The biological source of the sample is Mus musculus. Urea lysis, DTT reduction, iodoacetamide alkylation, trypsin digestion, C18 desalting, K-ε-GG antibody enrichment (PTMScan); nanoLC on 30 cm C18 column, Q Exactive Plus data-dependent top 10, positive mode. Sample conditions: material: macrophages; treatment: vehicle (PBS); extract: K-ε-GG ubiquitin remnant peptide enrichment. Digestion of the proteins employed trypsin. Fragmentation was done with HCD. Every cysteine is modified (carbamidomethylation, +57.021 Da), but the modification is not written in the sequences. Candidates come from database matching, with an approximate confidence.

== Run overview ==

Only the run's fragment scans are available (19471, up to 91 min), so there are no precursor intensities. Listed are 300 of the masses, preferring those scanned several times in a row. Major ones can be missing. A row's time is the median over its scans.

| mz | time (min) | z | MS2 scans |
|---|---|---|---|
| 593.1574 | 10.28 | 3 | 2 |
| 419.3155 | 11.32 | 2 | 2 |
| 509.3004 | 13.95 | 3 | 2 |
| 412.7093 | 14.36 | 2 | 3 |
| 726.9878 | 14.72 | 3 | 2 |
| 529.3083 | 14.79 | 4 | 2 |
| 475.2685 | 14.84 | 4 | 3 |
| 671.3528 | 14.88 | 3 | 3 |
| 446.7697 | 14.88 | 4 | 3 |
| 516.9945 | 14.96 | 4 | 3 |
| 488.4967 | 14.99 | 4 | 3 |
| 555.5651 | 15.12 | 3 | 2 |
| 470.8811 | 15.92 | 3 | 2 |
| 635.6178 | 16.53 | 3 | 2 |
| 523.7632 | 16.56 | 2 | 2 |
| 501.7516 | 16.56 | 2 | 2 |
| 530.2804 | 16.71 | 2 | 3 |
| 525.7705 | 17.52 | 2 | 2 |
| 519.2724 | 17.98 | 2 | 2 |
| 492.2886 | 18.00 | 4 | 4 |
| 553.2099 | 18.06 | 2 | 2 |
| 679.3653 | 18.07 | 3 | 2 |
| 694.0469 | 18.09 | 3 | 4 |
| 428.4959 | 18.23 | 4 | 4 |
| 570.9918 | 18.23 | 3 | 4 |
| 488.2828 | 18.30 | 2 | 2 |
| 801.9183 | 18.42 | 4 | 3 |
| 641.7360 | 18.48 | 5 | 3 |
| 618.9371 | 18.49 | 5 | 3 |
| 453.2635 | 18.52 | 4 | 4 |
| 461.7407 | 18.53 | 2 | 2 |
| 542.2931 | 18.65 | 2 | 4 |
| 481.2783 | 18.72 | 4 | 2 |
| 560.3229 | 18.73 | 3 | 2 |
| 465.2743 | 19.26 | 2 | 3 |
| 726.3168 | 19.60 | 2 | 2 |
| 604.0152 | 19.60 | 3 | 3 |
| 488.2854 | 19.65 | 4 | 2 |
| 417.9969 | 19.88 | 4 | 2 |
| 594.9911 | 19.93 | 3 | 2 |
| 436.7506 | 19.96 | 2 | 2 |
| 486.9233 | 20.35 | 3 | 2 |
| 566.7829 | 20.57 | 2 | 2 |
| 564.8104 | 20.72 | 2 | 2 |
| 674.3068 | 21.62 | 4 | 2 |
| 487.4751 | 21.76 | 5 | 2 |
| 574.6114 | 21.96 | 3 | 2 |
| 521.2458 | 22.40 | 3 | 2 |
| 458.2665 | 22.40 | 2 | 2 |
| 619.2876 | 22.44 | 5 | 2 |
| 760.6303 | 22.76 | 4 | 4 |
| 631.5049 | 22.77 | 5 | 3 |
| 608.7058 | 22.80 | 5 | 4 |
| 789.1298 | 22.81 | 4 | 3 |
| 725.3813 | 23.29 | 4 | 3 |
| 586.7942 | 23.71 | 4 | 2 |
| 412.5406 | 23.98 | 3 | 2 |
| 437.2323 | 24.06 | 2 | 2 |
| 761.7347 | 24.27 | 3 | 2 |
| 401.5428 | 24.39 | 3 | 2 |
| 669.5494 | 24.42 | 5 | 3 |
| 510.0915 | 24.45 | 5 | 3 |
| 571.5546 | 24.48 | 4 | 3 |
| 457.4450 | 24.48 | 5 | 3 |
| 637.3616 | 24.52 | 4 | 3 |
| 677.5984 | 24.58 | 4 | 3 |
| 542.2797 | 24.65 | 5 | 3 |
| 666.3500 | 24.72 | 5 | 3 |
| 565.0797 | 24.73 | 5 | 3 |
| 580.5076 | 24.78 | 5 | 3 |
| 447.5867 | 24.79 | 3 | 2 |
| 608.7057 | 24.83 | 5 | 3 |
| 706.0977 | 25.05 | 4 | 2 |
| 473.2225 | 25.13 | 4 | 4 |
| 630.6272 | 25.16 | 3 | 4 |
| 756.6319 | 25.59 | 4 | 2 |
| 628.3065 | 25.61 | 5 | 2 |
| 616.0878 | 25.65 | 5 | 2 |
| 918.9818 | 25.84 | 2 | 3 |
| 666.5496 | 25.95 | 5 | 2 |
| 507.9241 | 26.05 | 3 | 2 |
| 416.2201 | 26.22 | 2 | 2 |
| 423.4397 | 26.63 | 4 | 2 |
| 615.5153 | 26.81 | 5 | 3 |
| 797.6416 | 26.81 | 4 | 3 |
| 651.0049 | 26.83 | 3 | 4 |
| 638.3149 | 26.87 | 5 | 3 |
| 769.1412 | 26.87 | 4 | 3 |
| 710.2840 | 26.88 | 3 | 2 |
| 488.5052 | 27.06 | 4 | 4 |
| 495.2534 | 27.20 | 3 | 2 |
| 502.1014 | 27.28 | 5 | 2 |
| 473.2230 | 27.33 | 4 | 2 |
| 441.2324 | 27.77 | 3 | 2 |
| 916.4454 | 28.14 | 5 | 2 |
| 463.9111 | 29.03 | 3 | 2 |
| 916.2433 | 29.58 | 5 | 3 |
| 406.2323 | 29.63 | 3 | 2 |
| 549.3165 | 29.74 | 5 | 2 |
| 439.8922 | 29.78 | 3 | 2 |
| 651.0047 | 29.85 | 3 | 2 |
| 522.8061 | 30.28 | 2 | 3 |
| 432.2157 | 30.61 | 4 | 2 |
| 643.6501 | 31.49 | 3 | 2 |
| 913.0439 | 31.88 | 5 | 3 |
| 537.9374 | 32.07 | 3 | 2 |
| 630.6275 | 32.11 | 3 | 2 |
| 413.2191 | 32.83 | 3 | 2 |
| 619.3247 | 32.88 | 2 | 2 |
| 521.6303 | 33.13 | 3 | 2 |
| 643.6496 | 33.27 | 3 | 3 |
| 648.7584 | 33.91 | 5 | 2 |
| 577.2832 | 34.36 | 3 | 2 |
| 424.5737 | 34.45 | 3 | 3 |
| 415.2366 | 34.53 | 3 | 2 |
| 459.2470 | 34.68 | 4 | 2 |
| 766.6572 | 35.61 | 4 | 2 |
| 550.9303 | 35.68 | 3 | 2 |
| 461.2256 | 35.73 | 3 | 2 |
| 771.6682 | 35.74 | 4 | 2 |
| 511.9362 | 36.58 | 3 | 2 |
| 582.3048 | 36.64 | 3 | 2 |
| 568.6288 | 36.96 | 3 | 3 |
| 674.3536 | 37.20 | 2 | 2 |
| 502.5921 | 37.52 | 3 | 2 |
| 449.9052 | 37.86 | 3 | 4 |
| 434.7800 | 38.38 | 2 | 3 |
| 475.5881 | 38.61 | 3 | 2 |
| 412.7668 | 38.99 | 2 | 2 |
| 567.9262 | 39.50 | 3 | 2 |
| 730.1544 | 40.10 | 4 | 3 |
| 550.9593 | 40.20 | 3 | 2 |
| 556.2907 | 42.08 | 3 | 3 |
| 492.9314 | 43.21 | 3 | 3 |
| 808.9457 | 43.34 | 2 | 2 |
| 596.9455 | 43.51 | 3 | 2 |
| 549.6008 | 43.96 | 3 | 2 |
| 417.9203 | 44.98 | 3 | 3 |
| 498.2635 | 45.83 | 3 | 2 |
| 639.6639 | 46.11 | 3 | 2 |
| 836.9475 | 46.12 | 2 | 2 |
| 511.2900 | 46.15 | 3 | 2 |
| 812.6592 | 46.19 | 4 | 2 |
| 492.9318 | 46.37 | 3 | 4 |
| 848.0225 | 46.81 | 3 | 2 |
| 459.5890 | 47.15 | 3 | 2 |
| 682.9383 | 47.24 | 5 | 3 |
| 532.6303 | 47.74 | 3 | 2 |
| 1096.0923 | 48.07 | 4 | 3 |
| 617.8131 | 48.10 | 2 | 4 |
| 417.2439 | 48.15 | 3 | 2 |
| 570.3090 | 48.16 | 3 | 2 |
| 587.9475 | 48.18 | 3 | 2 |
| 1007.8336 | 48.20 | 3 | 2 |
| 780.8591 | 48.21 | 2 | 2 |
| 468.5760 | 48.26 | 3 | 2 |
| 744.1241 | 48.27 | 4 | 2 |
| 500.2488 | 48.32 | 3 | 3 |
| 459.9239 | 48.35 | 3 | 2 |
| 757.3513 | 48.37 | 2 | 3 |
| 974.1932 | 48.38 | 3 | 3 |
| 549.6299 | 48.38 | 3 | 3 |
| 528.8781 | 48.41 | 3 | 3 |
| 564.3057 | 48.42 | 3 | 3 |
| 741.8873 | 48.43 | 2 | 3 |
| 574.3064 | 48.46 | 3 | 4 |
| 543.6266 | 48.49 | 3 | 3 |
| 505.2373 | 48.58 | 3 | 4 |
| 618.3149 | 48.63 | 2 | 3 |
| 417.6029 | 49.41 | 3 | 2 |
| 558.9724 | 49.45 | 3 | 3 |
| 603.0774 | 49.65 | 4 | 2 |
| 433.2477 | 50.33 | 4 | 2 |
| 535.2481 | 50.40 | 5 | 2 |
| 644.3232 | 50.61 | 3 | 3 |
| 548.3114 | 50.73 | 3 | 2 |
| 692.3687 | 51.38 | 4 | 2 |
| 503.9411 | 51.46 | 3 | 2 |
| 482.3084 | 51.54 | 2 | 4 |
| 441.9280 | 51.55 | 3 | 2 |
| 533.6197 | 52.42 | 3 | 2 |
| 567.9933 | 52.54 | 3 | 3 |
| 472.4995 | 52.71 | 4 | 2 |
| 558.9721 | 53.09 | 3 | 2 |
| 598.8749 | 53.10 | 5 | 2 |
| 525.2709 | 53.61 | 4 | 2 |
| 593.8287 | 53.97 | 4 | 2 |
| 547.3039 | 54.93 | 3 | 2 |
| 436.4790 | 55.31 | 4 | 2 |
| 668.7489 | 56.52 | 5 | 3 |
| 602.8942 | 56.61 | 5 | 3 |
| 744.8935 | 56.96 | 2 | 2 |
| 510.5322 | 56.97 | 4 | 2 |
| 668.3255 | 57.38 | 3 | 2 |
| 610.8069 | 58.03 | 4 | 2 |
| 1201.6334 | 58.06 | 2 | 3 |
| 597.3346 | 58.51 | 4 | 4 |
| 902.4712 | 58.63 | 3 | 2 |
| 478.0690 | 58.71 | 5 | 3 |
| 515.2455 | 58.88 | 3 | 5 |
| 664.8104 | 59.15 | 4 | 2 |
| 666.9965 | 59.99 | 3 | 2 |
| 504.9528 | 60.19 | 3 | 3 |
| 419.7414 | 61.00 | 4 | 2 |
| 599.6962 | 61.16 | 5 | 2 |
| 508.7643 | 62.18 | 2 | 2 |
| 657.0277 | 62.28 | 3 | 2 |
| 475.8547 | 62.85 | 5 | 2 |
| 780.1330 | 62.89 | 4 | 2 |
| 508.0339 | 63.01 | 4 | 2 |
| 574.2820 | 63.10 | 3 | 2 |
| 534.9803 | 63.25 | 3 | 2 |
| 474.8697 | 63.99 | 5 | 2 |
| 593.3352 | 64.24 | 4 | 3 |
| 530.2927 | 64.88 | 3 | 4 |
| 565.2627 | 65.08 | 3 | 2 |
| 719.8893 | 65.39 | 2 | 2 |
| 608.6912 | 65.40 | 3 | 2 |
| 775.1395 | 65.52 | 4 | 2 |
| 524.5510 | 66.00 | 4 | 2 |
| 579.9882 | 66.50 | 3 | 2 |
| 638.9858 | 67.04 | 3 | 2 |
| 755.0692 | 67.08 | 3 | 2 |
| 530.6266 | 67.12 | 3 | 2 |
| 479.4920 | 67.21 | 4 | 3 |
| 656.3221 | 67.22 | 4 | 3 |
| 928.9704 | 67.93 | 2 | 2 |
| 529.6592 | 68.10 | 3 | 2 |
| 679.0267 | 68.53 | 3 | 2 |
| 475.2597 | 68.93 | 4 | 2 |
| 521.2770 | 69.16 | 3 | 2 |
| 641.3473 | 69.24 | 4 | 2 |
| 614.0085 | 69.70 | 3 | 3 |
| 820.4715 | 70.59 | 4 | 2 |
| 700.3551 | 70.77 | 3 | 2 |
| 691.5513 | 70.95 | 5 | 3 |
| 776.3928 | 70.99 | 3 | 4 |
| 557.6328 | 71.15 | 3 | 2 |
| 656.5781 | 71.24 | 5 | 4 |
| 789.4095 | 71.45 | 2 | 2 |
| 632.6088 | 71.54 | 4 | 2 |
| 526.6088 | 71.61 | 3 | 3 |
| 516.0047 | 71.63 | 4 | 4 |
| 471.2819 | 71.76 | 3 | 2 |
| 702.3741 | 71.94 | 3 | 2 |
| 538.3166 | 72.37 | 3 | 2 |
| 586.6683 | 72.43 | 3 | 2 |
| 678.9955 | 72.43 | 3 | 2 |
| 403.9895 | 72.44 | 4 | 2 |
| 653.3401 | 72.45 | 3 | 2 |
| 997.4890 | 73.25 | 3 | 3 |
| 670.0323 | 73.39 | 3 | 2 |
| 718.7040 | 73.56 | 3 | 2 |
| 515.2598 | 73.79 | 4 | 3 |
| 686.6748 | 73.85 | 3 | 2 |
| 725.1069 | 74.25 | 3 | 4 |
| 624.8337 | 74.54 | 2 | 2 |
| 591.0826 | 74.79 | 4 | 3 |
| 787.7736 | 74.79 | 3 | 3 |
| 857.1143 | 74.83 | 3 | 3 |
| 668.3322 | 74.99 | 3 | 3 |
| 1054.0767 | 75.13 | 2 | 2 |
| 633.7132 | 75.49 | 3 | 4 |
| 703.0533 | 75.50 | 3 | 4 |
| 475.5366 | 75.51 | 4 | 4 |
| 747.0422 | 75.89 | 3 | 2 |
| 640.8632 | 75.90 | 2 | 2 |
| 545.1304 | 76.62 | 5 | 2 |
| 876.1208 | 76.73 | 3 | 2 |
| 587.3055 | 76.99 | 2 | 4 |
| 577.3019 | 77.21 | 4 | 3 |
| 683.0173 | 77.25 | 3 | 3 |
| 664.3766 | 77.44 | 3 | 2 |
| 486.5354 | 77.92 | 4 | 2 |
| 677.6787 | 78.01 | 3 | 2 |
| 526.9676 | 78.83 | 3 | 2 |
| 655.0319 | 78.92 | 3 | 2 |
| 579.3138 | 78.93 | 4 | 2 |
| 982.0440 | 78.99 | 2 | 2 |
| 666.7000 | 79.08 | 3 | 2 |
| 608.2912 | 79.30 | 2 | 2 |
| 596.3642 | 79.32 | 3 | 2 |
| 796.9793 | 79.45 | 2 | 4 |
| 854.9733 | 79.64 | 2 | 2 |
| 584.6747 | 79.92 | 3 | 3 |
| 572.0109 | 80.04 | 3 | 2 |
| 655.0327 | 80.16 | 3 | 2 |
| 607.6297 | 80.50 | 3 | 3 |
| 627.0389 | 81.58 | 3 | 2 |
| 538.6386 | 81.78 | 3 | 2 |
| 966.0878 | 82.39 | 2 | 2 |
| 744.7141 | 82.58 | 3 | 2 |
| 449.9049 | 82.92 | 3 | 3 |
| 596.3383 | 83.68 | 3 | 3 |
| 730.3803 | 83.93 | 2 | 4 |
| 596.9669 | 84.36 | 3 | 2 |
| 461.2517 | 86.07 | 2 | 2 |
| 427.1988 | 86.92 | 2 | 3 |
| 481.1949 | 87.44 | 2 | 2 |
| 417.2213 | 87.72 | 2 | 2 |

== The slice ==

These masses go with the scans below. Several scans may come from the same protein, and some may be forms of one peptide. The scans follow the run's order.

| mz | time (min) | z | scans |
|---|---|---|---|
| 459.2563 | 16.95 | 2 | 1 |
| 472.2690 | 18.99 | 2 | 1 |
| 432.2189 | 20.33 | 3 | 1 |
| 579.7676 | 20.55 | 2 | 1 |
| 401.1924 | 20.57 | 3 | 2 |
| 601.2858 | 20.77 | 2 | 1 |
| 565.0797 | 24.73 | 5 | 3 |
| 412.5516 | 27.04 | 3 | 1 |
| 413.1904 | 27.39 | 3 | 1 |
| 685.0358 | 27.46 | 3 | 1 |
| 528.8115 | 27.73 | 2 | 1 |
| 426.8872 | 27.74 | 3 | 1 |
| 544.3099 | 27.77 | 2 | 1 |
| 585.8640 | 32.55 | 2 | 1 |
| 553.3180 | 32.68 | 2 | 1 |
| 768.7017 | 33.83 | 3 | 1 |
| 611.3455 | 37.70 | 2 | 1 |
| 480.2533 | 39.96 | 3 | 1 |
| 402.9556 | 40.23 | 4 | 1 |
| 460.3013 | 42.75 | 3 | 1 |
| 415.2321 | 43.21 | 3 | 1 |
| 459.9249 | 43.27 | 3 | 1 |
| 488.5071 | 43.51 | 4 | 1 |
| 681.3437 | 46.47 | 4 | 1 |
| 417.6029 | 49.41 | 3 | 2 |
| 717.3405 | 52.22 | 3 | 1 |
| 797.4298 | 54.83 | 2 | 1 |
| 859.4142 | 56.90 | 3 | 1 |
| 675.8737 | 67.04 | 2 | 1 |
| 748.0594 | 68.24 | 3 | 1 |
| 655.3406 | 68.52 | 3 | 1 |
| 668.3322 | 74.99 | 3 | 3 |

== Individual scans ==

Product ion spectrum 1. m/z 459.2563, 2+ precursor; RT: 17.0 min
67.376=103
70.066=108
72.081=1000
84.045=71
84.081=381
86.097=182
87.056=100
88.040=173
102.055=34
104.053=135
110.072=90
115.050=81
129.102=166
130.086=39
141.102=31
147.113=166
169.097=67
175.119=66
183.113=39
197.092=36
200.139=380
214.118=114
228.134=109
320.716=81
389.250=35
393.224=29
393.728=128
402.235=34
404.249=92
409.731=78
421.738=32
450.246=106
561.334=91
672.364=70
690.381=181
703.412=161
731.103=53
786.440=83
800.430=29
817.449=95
Assignments: [(147.113, "y1"), (389.250, "y2"), (561.334, "y4"), (690.381, "y5"), (402.235, "y6(2+)"), (228.134, "b2"), (129.102, "y1-18"), (130.086, "y1-17"), (672.364, "y5-18"), (786.440, "y6-17"), (87.056, "a1"), (200.139, "a2"), (450.246, "precursor-18(2+)"), (84.045, "immonium E-18"), (84.081, "immonium K-17"), (86.097, "immonium L/I"), (102.055, "immonium E")]
Putative IDs: {"NLETAK[GG]K": "confident"}

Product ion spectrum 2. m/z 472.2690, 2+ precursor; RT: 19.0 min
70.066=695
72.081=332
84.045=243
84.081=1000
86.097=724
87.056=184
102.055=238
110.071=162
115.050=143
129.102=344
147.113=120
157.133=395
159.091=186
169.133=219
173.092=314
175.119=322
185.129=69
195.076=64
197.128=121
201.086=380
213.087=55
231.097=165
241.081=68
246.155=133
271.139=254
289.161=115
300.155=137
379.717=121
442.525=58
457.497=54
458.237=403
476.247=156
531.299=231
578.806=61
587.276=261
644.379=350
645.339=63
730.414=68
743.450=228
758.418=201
Assignments: [(175.119, "y1"), (289.161, "y2"), (531.299, "y3"), (644.379, "y4"), (743.450, "y5"), (201.086, "b2"), (300.155, "b3"), (173.092, "a2"), (72.081, "immonium V"), (84.045, "immonium E-18"), (86.097, "immonium L/I"), (87.056, "immonium N"), (102.055, "immonium E")]
Putative IDs: {"AEVIK[GG]NR": "probable", "AEVLK[GG]NR": "unlikely"}
The sequence fits with Ile and with Leu.

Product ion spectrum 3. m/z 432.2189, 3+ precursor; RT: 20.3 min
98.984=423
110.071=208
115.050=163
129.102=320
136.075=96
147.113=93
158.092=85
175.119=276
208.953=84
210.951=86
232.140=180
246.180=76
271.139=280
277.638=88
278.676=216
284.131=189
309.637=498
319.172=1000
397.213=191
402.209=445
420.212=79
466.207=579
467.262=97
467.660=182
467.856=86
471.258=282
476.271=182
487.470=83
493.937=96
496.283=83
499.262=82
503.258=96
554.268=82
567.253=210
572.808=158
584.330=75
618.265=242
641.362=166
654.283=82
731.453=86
Assignments: [(175.119, "y1"), (232.140, "y2"), (319.172, "y3"), (466.207, "y4"), (567.253, "y5"), (284.131, "y5(2+)"), (654.283, "y6"), (471.258, "b3"), (584.330, "b4"), (641.362, "b5"), (158.092, "y1-17"), (402.209, "y4-64"), (503.258, "y5-64")]
Putative IDs: {"VK[GG]EIGSTM[Oxidation]SGR": "confident"}

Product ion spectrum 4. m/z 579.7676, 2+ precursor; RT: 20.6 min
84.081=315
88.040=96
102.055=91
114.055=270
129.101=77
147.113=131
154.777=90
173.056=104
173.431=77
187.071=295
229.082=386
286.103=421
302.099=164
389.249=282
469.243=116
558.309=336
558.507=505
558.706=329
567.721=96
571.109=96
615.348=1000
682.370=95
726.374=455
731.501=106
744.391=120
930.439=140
Assignments: [(147.113, "y1"), (389.249, "y2"), (615.348, "y4"), (744.391, "y5"), (114.055, "b1"), (229.082, "b2"), (286.103, "b3"), (129.101, "y1-18"), (726.374, "y5-18"), (173.056, "int. DG"), (187.071, "int. GE"), (302.099, "int. DGE"), (469.243, "int. PEK[GG]"), (84.081, "immonium K-17"), (88.040, "immonium D"), (102.055, "immonium E")]
Putative IDs: {"[Acetyl]-ADGEEPEK[GG]K": "confident"}

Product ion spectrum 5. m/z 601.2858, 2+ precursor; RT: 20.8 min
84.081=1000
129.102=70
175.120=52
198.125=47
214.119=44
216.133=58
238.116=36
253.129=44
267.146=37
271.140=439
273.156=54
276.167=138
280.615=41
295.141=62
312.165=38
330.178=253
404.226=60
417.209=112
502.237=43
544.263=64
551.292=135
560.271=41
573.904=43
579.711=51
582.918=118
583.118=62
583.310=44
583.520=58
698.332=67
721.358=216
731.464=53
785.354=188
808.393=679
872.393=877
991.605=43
Assignments: [(175.120, "y1"), (276.167, "y2"), (404.226, "y3"), (551.292, "y4"), (698.332, "y5"), (785.354, "y6"), (872.393, "y7"), (330.178, "b2"), (417.209, "b3"), (267.146, "y4-18(2+)"), (721.358, "y6-64"), (808.393, "y7-64"), (312.165, "b2-18")]
Putative IDs: {"SK[GG]SSM[Oxidation]FQTR": "confident"}

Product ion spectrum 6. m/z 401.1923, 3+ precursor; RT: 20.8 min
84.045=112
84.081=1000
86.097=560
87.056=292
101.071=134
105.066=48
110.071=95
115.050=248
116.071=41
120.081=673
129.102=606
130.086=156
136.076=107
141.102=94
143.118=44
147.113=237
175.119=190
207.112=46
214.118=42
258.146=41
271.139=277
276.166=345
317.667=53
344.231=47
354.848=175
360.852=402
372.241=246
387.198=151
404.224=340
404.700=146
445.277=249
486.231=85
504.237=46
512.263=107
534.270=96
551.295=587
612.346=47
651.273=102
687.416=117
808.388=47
Same neutral mass as scan 5, in a different charge state and at about the same time. Shared peaks include scan 5's y1, y2, y3 and y4.
Assignments: [(175.119, "y1"), (276.166, "y2"), (404.224, "y3"), (551.295, "y4"), (504.237, "b4"), (651.273, "b5"), (387.198, "y3-17"), (534.270, "y4-17"), (808.388, "y7-64"), (486.231, "b4-18"), (84.045, "immonium Q-17"), (101.071, "immonium Q"), (120.081, "immonium F")]
Putative IDs: {"SK[GG]SSM[Oxidation]FQTR": "confident"}

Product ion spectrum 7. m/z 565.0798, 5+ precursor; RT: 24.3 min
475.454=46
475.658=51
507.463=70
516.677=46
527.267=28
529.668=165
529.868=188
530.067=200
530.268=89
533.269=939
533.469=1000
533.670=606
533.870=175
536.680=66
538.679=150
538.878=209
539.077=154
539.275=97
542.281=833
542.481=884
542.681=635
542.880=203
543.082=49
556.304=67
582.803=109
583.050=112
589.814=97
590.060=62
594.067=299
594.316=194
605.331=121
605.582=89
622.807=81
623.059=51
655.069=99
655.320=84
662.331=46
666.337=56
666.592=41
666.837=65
Assignments: nothing assigned
Putative IDs: none found

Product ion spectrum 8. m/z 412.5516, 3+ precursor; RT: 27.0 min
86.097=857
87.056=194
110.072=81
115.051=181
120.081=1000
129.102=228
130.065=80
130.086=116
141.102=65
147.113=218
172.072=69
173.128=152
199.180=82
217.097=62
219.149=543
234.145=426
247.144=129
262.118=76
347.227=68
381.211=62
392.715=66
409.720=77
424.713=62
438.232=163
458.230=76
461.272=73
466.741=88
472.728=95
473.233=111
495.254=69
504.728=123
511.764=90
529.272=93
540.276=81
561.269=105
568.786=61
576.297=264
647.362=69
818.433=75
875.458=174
Assignments: [(147.113, "y1"), (234.145, "y2"), (347.227, "y3"), (461.272, "y4"), (576.297, "y5"), (818.433, "y6"), (409.720, "y6(2+)"), (875.458, "y7"), (438.232, "y7(2+)"), (495.254, "y8(2+)"), (568.786, "y9(2+)"), (247.144, "b2"), (129.102, "y1-18"), (130.086, "y1-17"), (219.149, "a2"), (172.072, "int. NG"), (262.118, "int. FN"), (86.097, "immonium L/I"), (87.056, "immonium N"), (120.081, "immonium F")]
Putative IDs: {"VFNGK[GG]DNISK": "confident"}

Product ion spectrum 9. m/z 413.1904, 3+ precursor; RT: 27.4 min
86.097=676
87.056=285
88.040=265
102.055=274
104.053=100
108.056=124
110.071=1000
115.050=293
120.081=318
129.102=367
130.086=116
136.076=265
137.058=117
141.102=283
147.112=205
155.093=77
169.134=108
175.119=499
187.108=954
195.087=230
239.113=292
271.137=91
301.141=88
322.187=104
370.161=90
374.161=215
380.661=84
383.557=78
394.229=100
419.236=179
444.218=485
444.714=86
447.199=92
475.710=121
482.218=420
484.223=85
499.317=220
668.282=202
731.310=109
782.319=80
Assignments: nothing assigned
Putative IDs: unidentified

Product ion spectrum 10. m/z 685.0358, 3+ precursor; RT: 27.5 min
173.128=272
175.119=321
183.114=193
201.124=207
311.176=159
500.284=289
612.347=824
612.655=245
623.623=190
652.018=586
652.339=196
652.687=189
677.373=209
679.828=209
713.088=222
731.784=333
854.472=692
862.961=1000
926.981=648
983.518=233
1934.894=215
Assignments: [(175.119, "y1"), (500.284, "y4"), (854.472, "y7"), (983.518, "y8"), (677.373, "y10(2+)"), (862.961, "y13(2+)"), (926.981, "y14(2+)"), (201.124, "b2"), (183.114, "b2-18"), (311.176, "b3-18"), (173.128, "a2")]
Putative IDs: {"VTQEEIKK[GG]EPEKPIDR": "possible", "VTQEEIK[GG]KEPEKPIDR": "possible"}
The site of the modification is ambiguous.

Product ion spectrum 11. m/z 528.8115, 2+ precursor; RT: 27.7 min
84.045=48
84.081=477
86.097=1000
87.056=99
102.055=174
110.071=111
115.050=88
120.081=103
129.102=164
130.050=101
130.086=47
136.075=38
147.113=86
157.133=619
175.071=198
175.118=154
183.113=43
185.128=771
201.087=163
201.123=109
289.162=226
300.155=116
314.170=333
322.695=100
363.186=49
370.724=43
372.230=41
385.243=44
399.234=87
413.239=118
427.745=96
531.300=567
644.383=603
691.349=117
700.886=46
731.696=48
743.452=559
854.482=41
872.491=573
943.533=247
Against scan 2, this peptide measures about 113.09 Da heavier. The peaks in common include scan 2's y1, y2, y3, y4 and y5. Shifted by that mass: scan 2's b2 to 314.170 (b3 here), b3 to 413.239 (b4 here).
Assignments: [(175.118, "y1"), (289.162, "y2"), (531.300, "y3"), (644.383, "y4"), (322.695, "y4(2+)"), (743.452, "y5"), (372.230, "y5(2+)"), (872.491, "y6"), (943.533, "y7"), (185.128, "b2"), (314.170, "b3"), (413.239, "b4"), (854.482, "y6-18"), (427.745, "y6-18(2+)"), (157.133, "a2"), (385.243, "a4"), (201.087, "int. AE"), (300.155, "int. AEV"), (84.045, "immonium E-18"), (86.097, "immonium L/I"), (87.056, "immonium N"), (102.055, "immonium E")]
Putative IDs: {"LAEVIK[GG]NR": "confident"}

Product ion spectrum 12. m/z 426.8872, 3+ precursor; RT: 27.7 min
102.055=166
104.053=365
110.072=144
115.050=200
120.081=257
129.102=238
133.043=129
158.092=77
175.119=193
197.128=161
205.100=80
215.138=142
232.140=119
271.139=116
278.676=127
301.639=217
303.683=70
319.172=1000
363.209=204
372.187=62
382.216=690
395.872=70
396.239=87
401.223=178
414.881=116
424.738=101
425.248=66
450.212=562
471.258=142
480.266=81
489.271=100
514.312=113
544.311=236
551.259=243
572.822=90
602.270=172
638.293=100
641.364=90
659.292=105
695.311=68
Relative to scan 3, this peptide measures about 16.00 Da lighter. The peaks in common include scan 3's b3, b5, y1, y2 and y3. Moved by the same mass: that scan's y4 to 450.212, y5 to 551.259, y6 to 638.293.
Assignments: [(175.119, "y1"), (232.140, "y2"), (319.172, "y3"), (450.212, "y4"), (551.259, "y5"), (638.293, "y6"), (695.311, "y7"), (471.258, "b3"), (641.364, "b5"), (158.092, "y1-17"), (102.055, "immonium E"), (104.053, "immonium M")]
Putative IDs: {"VK[GG]EIGSTMSGR": "confident"}

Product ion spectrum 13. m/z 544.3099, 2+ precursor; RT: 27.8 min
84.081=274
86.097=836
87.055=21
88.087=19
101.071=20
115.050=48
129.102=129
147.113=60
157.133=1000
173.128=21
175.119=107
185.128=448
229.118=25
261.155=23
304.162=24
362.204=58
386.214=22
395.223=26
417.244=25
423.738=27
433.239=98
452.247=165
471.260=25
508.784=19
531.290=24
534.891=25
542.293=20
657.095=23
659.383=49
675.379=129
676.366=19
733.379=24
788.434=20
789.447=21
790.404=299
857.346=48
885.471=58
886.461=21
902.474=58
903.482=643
Assignments: [(147.113, "y1"), (261.155, "y2"), (362.204, "y3"), (433.239, "y4"), (675.379, "y5"), (790.404, "y6"), (903.482, "y7"), (452.247, "y7(2+)"), (508.784, "y8(2+)"), (185.128, "b2"), (471.260, "b8(2+)"), (129.102, "y1-18"), (885.471, "y7-18"), (886.461, "y7-17"), (395.223, "b4-18"), (157.133, "a2"), (229.118, "int. LD"), (542.293, "int. LDK[GG]A"), (84.081, "immonium K-17"), (86.097, "immonium L/I"), (87.055, "immonium N")]
Putative IDs: {"AILDK[GG]ATNK": "confident"}

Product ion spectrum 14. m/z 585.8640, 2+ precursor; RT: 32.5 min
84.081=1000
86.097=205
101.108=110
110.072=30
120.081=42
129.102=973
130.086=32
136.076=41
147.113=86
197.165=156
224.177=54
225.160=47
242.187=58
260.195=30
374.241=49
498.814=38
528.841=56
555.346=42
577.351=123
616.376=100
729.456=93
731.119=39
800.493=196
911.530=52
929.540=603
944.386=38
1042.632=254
Assignments: [(147.113, "y1"), (260.195, "y2"), (374.241, "y3"), (616.376, "y4"), (729.456, "y5"), (800.493, "y6"), (929.540, "y7"), (1042.632, "y8"), (242.187, "b2"), (555.346, "b5"), (911.530, "b7"), (129.102, "y1-18"), (130.086, "y1-17"), (224.177, "b2-18"), (225.160, "b2-17"), (101.108, "a1"), (577.351, "precursor-17(2+)"), (84.081, "immonium K-17"), (86.097, "immonium L/I")]
Putative IDs: {"KIEALK[GG]NLK": "confident"}

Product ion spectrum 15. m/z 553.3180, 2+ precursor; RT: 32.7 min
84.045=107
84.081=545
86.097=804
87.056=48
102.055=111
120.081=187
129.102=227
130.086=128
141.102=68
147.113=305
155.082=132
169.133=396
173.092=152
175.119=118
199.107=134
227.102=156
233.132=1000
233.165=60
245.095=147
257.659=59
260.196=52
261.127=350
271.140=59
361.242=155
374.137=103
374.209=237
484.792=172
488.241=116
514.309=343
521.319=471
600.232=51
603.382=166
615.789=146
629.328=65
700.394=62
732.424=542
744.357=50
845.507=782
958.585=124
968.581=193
Assignments: [(147.113, "y1"), (260.196, "y2"), (361.242, "y3"), (603.382, "y4"), (732.424, "y5"), (845.507, "y6"), (958.585, "y7"), (261.127, "b2"), (374.209, "b3"), (129.102, "y1-18"), (130.086, "y1-17"), (233.132, "a2"), (521.319, "precursor-64(2+)"), (84.045, "immonium E-18"), (84.081, "immonium K-17"), (86.097, "immonium L/I"), (102.055, "immonium E")]
Putative IDs: {"M[Oxidation]LIEK[GG]TIK": "confident"}

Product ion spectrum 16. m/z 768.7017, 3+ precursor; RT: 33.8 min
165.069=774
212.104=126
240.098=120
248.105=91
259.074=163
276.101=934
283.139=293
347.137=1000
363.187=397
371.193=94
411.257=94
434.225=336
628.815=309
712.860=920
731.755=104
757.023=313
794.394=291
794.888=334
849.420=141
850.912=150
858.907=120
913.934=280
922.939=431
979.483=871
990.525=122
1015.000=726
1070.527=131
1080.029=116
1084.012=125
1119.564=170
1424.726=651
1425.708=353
Assignments: [(363.187, "y3"), (434.225, "y4"), (990.525, "y8"), (1119.564, "y9"), (628.815, "y10(2+)"), (1424.726, "y12"), (712.860, "y12(2+)"), (794.394, "y13(2+)"), (922.939, "y15(2+)"), (979.483, "y16(2+)"), (1015.000, "y17(2+)"), (276.101, "b2"), (347.137, "b3"), (849.420, "y14-18(2+)"), (913.934, "y15-18(2+)"), (1070.527, "y18-17(2+)"), (212.104, "b2-64"), (259.074, "b2-17"), (283.139, "b3-64"), (248.105, "a2"), (371.193, "int. LEQ")]
Putative IDs: {"M[Oxidation]QALEQYPAHENSK[GG]LASEK": "confident"}

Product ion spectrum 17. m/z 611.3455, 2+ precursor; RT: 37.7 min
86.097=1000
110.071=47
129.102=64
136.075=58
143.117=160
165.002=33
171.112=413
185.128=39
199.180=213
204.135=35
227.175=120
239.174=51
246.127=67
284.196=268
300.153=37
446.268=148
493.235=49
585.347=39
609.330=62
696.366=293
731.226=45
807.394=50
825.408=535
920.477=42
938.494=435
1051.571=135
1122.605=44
Assignments: [(204.135, "y2"), (446.268, "y3"), (609.330, "y4"), (696.366, "y5"), (825.408, "y6"), (938.494, "y7"), (1051.571, "y8"), (1122.605, "y9"), (171.112, "b2"), (284.196, "b3"), (129.102, "y1-18"), (807.394, "y6-18"), (920.477, "y7-18"), (143.117, "a2"), (185.128, "int. AI"), (199.180, "int. II-28"), (227.175, "int. II"), (493.235, "int. SYK[GG]"), (86.097, "immonium L/I"), (136.075, "immonium Y")]
Putative IDs: {"VAIIESYK[GG]GK": "confident"}

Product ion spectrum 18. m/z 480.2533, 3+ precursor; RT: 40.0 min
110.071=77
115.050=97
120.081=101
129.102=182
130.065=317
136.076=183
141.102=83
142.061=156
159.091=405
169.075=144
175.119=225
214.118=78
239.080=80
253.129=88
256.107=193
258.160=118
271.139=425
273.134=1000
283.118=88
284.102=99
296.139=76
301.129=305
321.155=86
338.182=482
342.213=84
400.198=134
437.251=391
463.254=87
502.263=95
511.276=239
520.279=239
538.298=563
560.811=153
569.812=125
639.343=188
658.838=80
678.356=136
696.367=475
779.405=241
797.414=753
Assignments: [(175.119, "y1"), (338.182, "y2"), (437.251, "y3"), (538.298, "y4"), (639.343, "y5"), (696.367, "y6"), (797.414, "y7"), (520.279, "y8(2+)"), (569.812, "y9(2+)"), (301.129, "b2"), (400.198, "b3"), (321.155, "y2-17"), (678.356, "y6-18"), (779.405, "y7-18"), (511.276, "y8-18(2+)"), (560.811, "y9-18(2+)"), (283.118, "b2-18"), (284.102, "b2-17"), (273.134, "a2"), (342.213, "int. VK[GG]"), (502.263, "int. K[GG]TGT"), (136.076, "immonium Y"), (159.091, "immonium W")]
Putative IDs: {"NWVK[GG]TGTTVYR": "confident"}

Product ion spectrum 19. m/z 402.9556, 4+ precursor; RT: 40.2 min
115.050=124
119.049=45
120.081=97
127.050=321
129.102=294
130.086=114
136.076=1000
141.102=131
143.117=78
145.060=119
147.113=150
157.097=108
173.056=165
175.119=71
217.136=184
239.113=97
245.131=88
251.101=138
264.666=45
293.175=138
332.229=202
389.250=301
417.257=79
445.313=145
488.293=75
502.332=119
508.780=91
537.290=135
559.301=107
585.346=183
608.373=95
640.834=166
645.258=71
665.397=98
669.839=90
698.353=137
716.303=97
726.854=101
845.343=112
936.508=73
Assignments: [(147.113, "y1"), (389.250, "y2"), (502.332, "y3"), (665.397, "y4"), (936.508, "y7"), (537.290, "y8(2+)"), (726.854, "y11(2+)"), (157.097, "b2"), (130.086, "y1-17"), (129.102, "a2"), (145.060, "int. GD-28"), (173.056, "int. GD"), (239.113, "int. TH"), (136.076, "immonium Y")]
Putative IDs: {"VGDYTHAAEYLK[GG]K": "confident"}

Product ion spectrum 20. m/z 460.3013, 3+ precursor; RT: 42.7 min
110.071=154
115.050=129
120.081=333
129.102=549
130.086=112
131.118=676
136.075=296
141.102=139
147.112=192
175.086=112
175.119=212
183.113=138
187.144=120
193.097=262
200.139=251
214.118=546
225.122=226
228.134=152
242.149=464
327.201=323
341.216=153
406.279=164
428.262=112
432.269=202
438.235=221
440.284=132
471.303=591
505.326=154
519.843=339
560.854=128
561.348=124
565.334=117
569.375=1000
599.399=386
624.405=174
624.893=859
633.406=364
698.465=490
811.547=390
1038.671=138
Assignments: [(147.112, "y1"), (471.303, "y4"), (599.399, "y5"), (698.465, "y6"), (811.547, "y7"), (406.279, "y7(2+)"), (1038.671, "y9"), (519.843, "y9(2+)"), (569.375, "y10(2+)"), (633.406, "y11(2+)"), (242.149, "b2"), (341.216, "b3"), (129.102, "y1-18"), (130.086, "y1-17"), (560.854, "y10-17(2+)"), (624.893, "y11-17(2+)"), (225.122, "b2-17"), (438.235, "b4-17"), (200.139, "int. QV-28"), (214.118, "int. VN"), (228.134, "int. QV"), (327.201, "int. VNI"), (440.284, "int. VNIL")]
Putative IDs: {"LQVNILVKPARK": "confident"}

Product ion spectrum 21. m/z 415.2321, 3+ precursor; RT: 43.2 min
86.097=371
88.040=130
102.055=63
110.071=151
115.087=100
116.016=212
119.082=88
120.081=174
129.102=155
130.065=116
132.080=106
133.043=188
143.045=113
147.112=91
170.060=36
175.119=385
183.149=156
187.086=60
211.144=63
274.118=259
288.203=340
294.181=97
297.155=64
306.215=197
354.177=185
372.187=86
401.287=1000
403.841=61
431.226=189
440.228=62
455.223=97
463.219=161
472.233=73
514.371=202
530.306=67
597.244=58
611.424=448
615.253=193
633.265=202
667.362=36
Assignments: [(175.119, "y1"), (288.203, "y2"), (401.287, "y3"), (514.371, "y4"), (611.424, "y5"), (306.215, "y5(2+)"), (372.187, "b2"), (633.265, "b4"), (354.177, "b2-18"), (455.223, "b3-18"), (615.253, "b4-18"), (102.055, "a1"), (183.149, "int. PL-28"), (211.144, "int. PL"), (86.097, "immonium L/I"), (133.043, "immonium C(cam)")]
Putative IDs: {"EK[GG]TCPLLLR": "confident"}

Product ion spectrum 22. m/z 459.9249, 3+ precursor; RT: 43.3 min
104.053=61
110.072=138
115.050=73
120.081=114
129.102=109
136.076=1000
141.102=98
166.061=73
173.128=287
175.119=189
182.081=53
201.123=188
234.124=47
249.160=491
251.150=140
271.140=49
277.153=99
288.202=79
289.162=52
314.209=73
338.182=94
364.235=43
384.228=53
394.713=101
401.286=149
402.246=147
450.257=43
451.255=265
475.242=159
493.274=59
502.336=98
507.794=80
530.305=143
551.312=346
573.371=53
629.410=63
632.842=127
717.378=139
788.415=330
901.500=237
Assignments: [(175.119, "y1"), (338.182, "y2"), (475.242, "y3"), (717.378, "y4"), (788.415, "y5"), (394.713, "y5(2+)"), (901.500, "y6"), (451.255, "y6(2+)"), (507.794, "y7(2+)"), (551.312, "y8(2+)"), (632.842, "y9(2+)"), (277.153, "b2"), (249.160, "a2"), (173.128, "int. SL-28"), (201.123, "int. SL"), (314.209, "int. SLL"), (110.072, "immonium H"), (136.076, "immonium Y")]
Putative IDs: {"LYSLLAK[GG]HYR": "confident"}

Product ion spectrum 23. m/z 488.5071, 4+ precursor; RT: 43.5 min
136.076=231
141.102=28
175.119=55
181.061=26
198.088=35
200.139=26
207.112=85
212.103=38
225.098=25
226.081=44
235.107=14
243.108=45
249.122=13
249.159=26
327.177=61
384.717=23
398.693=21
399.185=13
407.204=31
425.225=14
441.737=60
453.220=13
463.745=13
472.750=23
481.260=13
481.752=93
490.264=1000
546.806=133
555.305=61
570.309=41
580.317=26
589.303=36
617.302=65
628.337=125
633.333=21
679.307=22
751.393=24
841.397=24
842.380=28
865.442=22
Assignments: [(175.119, "y1"), (555.305, "y4"), (384.717, "y6(2+)"), (441.737, "y7(2+)"), (490.264, "y8(2+)"), (327.177, "y8(3+)"), (546.806, "y9(2+)"), (628.337, "y10(2+)"), (570.309, "y13(3+)"), (243.108, "b2"), (751.393, "y6-17"), (865.442, "y7-17"), (481.752, "y8-17(2+)"), (225.098, "b2-18"), (226.081, "b2-17"), (841.397, "b6-18"), (842.380, "b6-17"), (212.103, "int. NP"), (425.225, "int. PNGR"), (617.302, "int. PNK[GG]Y"), (633.333, "int. NK[GG]YI"), (136.076, "immonium Y")]
Putative IDs: {"QNPNK[GG]YIPNGRPWPR": "confident"}

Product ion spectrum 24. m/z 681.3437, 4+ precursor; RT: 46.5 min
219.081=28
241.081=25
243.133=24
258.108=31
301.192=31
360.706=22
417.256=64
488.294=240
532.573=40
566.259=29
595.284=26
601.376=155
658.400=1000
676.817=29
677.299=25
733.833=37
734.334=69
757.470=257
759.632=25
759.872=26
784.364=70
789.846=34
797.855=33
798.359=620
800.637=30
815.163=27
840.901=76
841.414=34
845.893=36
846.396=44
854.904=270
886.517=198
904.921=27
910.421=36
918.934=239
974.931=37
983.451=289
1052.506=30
Assignments: [(417.256, "y2"), (488.294, "y3"), (601.376, "y4"), (301.192, "y4(2+)"), (658.400, "y5"), (757.470, "y6"), (886.517, "y7"), (243.133, "b2"), (566.259, "b5"), (910.421, "b9"), (1052.506, "b11"), (595.284, "b12(2+)"), (676.817, "b13(2+)"), (733.833, "b14(2+)"), (798.359, "b15(2+)"), (532.573, "b15(3+)"), (854.904, "b16(2+)"), (918.934, "b17(2+)"), (983.451, "b18(2+)"), (789.846, "b15-17(2+)"), (845.893, "b16-18(2+)"), (846.396, "b16-17(2+)"), (974.931, "b18-17(2+)"), (258.108, "int. QE")]
Putative IDs: {"LEEGHSSAVAAHYNELQEVGLAK[GG]R": "confident"}

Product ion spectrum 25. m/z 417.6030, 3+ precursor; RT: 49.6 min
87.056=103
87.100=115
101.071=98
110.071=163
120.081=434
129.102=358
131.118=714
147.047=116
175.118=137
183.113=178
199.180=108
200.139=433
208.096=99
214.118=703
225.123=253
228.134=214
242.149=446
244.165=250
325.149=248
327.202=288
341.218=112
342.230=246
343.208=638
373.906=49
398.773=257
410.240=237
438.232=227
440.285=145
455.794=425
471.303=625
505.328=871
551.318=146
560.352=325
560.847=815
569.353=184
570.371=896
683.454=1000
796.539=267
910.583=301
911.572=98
Against scan 20, this peptide measures about 128.09 Da lighter. Shared peaks include that scan's b2 and b3. Shifted by that mass, divided by the ion's charge: scan 20's y4 to 343.208 (y3 here), y5 to 471.303 (y4 here), y6 to 570.371 (y5 here), y7 to 683.454 (y6 here), y7(2+) to 342.230 (y6(2+) here).
Assignments: [(175.118, "y1"), (343.208, "y3"), (471.303, "y4"), (570.371, "y5"), (683.454, "y6"), (342.230, "y6(2+)"), (796.539, "y7"), (398.773, "y7(2+)"), (910.583, "y8"), (455.794, "y8(2+)"), (505.328, "y9(2+)"), (569.353, "y10(2+)"), (242.149, "b2"), (341.218, "b3"), (560.847, "y10-17(2+)"), (225.123, "b2-17"), (438.232, "b4-17"), (551.318, "b5-17"), (200.139, "int. QV-28"), (214.118, "int. VN"), (228.134, "int. QV"), (327.202, "int. VNI"), (440.285, "int. VNIL"), (87.056, "immonium N"), (101.071, "immonium Q")]
Putative IDs: {"LQVNILVKPAR": "confident"}

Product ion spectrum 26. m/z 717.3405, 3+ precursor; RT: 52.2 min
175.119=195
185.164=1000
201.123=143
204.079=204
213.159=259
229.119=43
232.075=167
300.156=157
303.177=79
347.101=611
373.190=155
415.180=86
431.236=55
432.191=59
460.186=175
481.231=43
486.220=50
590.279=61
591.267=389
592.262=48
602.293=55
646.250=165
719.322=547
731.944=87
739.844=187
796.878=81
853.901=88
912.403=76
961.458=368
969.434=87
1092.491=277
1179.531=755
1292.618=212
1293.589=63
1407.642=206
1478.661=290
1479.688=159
Assignments: [(175.119, "y1"), (303.177, "y2"), (431.236, "y3"), (591.267, "y4"), (719.322, "y5"), (961.458, "y6"), (481.231, "y6(2+)"), (1092.491, "y7"), (1179.531, "y8"), (1292.618, "y9"), (1407.642, "y10"), (739.844, "y11(2+)"), (853.901, "y13(2+)"), (969.434, "y15(2+)"), (213.159, "b2"), (373.190, "b3"), (185.164, "a2"), (201.123, "int. IS"), (204.079, "int. CA-28"), (229.119, "int. DI"), (232.075, "int. CA"), (300.156, "int. ADI"), (347.101, "int. CAD"), (415.180, "int. DIAD"), (460.186, "int. CADI")]
Putative IDs: {"LVCADIADISMK[GG]QCQQR": "confident"}

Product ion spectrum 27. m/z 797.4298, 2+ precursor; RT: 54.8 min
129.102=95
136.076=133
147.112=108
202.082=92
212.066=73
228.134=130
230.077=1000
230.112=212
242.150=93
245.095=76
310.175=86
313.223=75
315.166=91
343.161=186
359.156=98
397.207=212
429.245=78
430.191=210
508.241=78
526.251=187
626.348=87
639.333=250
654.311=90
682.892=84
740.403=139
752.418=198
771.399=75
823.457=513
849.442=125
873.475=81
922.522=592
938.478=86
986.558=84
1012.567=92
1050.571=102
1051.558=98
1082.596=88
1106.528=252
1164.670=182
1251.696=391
Assignments: [(147.112, "y1"), (310.175, "y2"), (397.207, "y3"), (526.251, "y4"), (639.333, "y5"), (752.418, "y6"), (823.457, "y7"), (922.522, "y8"), (1164.670, "y9"), (1251.696, "y10"), (626.348, "y10(2+)"), (682.892, "y11(2+)"), (230.077, "b2"), (343.161, "b3"), (430.191, "b4"), (771.399, "b6"), (129.102, "y1-18"), (508.241, "y4-18"), (212.066, "b2-18"), (654.311, "b5-18"), (202.082, "a2"), (315.166, "a3"), (228.134, "int. NI"), (429.245, "int. SK[GG]V"), (136.076, "immonium Y")]
Putative IDs: {"DNISK[GG]VAIIESYK": "confident"}

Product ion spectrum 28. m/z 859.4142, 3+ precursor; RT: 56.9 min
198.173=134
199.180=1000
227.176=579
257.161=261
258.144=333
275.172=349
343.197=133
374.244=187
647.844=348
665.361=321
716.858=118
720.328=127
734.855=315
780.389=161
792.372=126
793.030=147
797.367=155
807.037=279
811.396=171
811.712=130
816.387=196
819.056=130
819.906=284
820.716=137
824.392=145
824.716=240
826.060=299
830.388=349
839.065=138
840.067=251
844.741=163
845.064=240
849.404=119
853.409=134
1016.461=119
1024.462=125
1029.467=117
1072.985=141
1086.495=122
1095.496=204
Assignments: nothing assigned
Putative IDs: none found

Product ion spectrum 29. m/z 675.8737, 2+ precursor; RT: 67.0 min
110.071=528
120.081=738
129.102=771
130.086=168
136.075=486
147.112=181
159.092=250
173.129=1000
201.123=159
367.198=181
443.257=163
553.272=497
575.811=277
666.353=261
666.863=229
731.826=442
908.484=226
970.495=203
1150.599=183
Assignments: [(147.112, "y1"), (367.198, "y3"), (553.272, "y4"), (666.353, "y5"), (908.484, "y7"), (1150.599, "y8"), (575.811, "y8(2+)"), (201.123, "b2"), (443.257, "b3"), (129.102, "y1-18"), (130.086, "y1-17"), (173.129, "a2"), (666.863, "precursor-18(2+)"), (136.075, "immonium Y"), (159.092, "immonium W")]
Putative IDs: {"SLK[GG]ELLWGYK": "confident"}

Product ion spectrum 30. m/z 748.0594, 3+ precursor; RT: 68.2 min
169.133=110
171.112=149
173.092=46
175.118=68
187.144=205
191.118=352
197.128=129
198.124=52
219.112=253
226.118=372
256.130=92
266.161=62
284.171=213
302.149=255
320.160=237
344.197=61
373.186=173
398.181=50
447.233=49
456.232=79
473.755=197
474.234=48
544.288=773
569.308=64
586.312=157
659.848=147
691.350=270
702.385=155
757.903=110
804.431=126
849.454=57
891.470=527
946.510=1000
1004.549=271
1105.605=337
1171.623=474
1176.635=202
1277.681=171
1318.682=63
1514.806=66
Assignments: [(175.118, "y1"), (702.385, "y5"), (849.454, "y6"), (946.510, "y7"), (473.755, "y7(2+)"), (1171.623, "y9"), (586.312, "y9(2+)"), (1318.682, "y10"), (659.848, "y10(2+)"), (1514.806, "y12"), (757.903, "y12(2+)"), (691.350, "y18(3+)"), (171.112, "b2"), (256.130, "int. SAP"), (302.149, "int. PFG"), (344.197, "int. PVF"), (373.186, "int. FPQ"), (569.308, "int. PVFPQ")]
Putative IDs: {"GILDGNSAPVFPQPFGVK[GG]ER": "probable"}

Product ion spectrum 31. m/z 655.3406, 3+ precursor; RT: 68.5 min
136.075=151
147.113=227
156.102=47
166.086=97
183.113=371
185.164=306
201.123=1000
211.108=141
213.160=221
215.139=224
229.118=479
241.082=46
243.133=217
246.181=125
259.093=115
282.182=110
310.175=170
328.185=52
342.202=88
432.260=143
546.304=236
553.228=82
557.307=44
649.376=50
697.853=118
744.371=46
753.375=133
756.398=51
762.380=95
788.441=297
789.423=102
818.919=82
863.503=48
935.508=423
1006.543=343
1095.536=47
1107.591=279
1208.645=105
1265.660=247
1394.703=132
Assignments: [(147.113, "y1"), (246.181, "y2"), (432.260, "y3"), (546.304, "y4"), (788.441, "y5"), (935.508, "y6"), (1006.543, "y7"), (1107.591, "y8"), (1208.645, "y9"), (1265.660, "y10"), (1394.703, "y11"), (697.853, "y11(2+)"), (762.380, "y12(2+)"), (818.919, "y13(2+)"), (229.118, "b2"), (328.185, "b3"), (753.375, "y12-18(2+)"), (211.108, "b2-18"), (310.175, "b3-18"), (201.123, "a2"), (185.164, "int. VL-28"), (213.160, "int. VL"), (215.139, "int. LE-28"), (241.082, "int. EE-18"), (243.133, "int. LE"), (259.093, "int. EE"), (342.202, "int. VLE")]
Putative IDs: {"EVVLEEGTTAFK[GG]NWVK": "confident"}

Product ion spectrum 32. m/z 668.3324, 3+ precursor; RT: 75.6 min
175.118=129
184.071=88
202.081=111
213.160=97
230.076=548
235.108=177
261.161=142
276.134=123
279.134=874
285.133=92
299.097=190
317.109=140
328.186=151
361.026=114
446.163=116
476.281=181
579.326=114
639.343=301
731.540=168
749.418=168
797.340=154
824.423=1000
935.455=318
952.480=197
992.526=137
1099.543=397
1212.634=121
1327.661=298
Assignments: [(476.281, "y3"), (639.343, "y4"), (824.423, "y6"), (952.480, "y7"), (1099.543, "y8"), (1212.634, "y9"), (1327.661, "y10"), (230.076, "b2"), (317.109, "b3"), (935.455, "y7-17"), (299.097, "b3-18"), (446.163, "b4-18"), (202.081, "a2"), (213.160, "int. IV"), (235.108, "int. SF"), (261.161, "int. FI"), (276.134, "int. FQ"), (328.186, "int. IVD")]
Putative IDs: {"NDSFIVDLFQGQYK[GG]SK": "confident"}

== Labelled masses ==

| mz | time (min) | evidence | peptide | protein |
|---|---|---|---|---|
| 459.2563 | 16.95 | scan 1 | NLETAK[GG]K | Pbrm1 |
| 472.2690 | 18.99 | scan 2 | AEVIK[GG]NR | Usp19 (or a close relative) |
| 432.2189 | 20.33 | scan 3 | VK[GG]EIGSTM[Oxidation]SGR | Sap18 |
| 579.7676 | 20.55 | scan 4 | [Acetyl]-ADGEEPEK[GG]K | Uba3 |
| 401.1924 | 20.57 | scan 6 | SK[GG]SSM[Oxidation]FQTR | Cd36 |
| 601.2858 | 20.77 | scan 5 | SK[GG]SSM[Oxidation]FQTR | Cd36 |
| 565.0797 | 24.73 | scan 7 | not assigned | - |
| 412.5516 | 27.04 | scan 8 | VFNGK[GG]DNISK | Cd36 |
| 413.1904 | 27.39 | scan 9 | not assigned | - |
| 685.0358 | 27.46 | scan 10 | VTQEEIKK[GG]EPEKPIDR (site uncertain) | Sap18 |
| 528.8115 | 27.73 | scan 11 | LAEVIK[GG]NR | Usp19 |
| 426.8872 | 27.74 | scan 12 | VK[GG]EIGSTMSGR | Sap18 |
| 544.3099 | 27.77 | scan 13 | AILDK[GG]ATNK | Rbms1 |
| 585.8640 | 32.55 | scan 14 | KIEALK[GG]NLK | Cd36 |
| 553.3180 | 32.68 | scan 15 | M[Oxidation]LIEK[GG]TIK | Cd36 |
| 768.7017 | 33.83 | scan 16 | M[Oxidation]QALEQYPAHENSK[GG]LASEK | Rnmt |
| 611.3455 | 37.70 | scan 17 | VAIIESYK[GG]GK | Cd36 |
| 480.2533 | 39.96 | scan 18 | NWVK[GG]TGTTVYR | Cd36 |
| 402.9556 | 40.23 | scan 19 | VGDYTHAAEYLK[GG]K | Rnmt |
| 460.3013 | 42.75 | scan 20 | LQVNILVKPARK | Cd36 |
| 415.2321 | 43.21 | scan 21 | EK[GG]TCPLLLR | Sap18 |
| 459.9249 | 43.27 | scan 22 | LYSLLAK[GG]HYR | Adprh |
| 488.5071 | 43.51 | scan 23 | QNPNK[GG]YIPNGRPWPR | Rbms1 |
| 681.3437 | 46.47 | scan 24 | LEEGHSSAVAAHYNELQEVGLAK[GG]R | Rnmt |
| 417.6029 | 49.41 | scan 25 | LQVNILVKPAR | Cd36 |
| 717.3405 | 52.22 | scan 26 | LVCADIADISMK[GG]QCQQR | Rnmt |
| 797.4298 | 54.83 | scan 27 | DNISK[GG]VAIIESYK | Cd36 |
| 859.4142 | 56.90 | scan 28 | not assigned | - |
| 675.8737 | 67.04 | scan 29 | SLK[GG]ELLWGYK | Cd36 |
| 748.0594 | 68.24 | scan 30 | GILDGNSAPVFPQPFGVK[GG]ER | Adprh |
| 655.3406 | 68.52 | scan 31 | EVVLEEGTTAFK[GG]NWVK | Cd36 |
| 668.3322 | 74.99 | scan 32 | NDSFIVDLFQGQYK[GG]SK | Usp19 |

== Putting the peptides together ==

- Scans 2, 11 and 32: 3 peptides of Ubiquitin carboxyl-terminal hydrolase 19 (Usp19, Q3UJD6). These scans cover residues 680-695 and 772-779 of its 1360 residues. 1 of the peptides could also come from a close relative.
- Scans 3, 10, 12 and 21: 3 peptides of Histone deacetylase complex subunit SAP18 (Sap18, O55128). These scans cover residues 7-31 and 103-113 of its 153 residues.
- Scans 5, 6, 8, 14, 15, 17, 18, 20, 25, 27, 29 and 31: 11 peptides of Platelet glycoprotein 4 (Cd36, Q08857). These scans cover residues 32-39, 41-63, 165-183, 214-233 and 387-406 of its 472 residues.
- Scans 13 and 23: 2 peptides of RNA-binding motif, single-stranded-interacting protein 1 (Rbms1, Q91W59). These scans cover residues 93-101 and 232-246 of its 403 residues.
- Scans 16, 19, 24 and 26: 4 peptides of mRNA cap guanine-N(7) methyltransferase (Rnmt, Q9D0L8). These scans cover residues 130-153, 212-228 and 404-435 of its 465 residues.
- Scans 22 and 30: 2 peptides of ADP-ribosylhydrolase ARH1 (Adprh, P54923). These scans cover residues 84-93 and 240-259 of its 362 residues.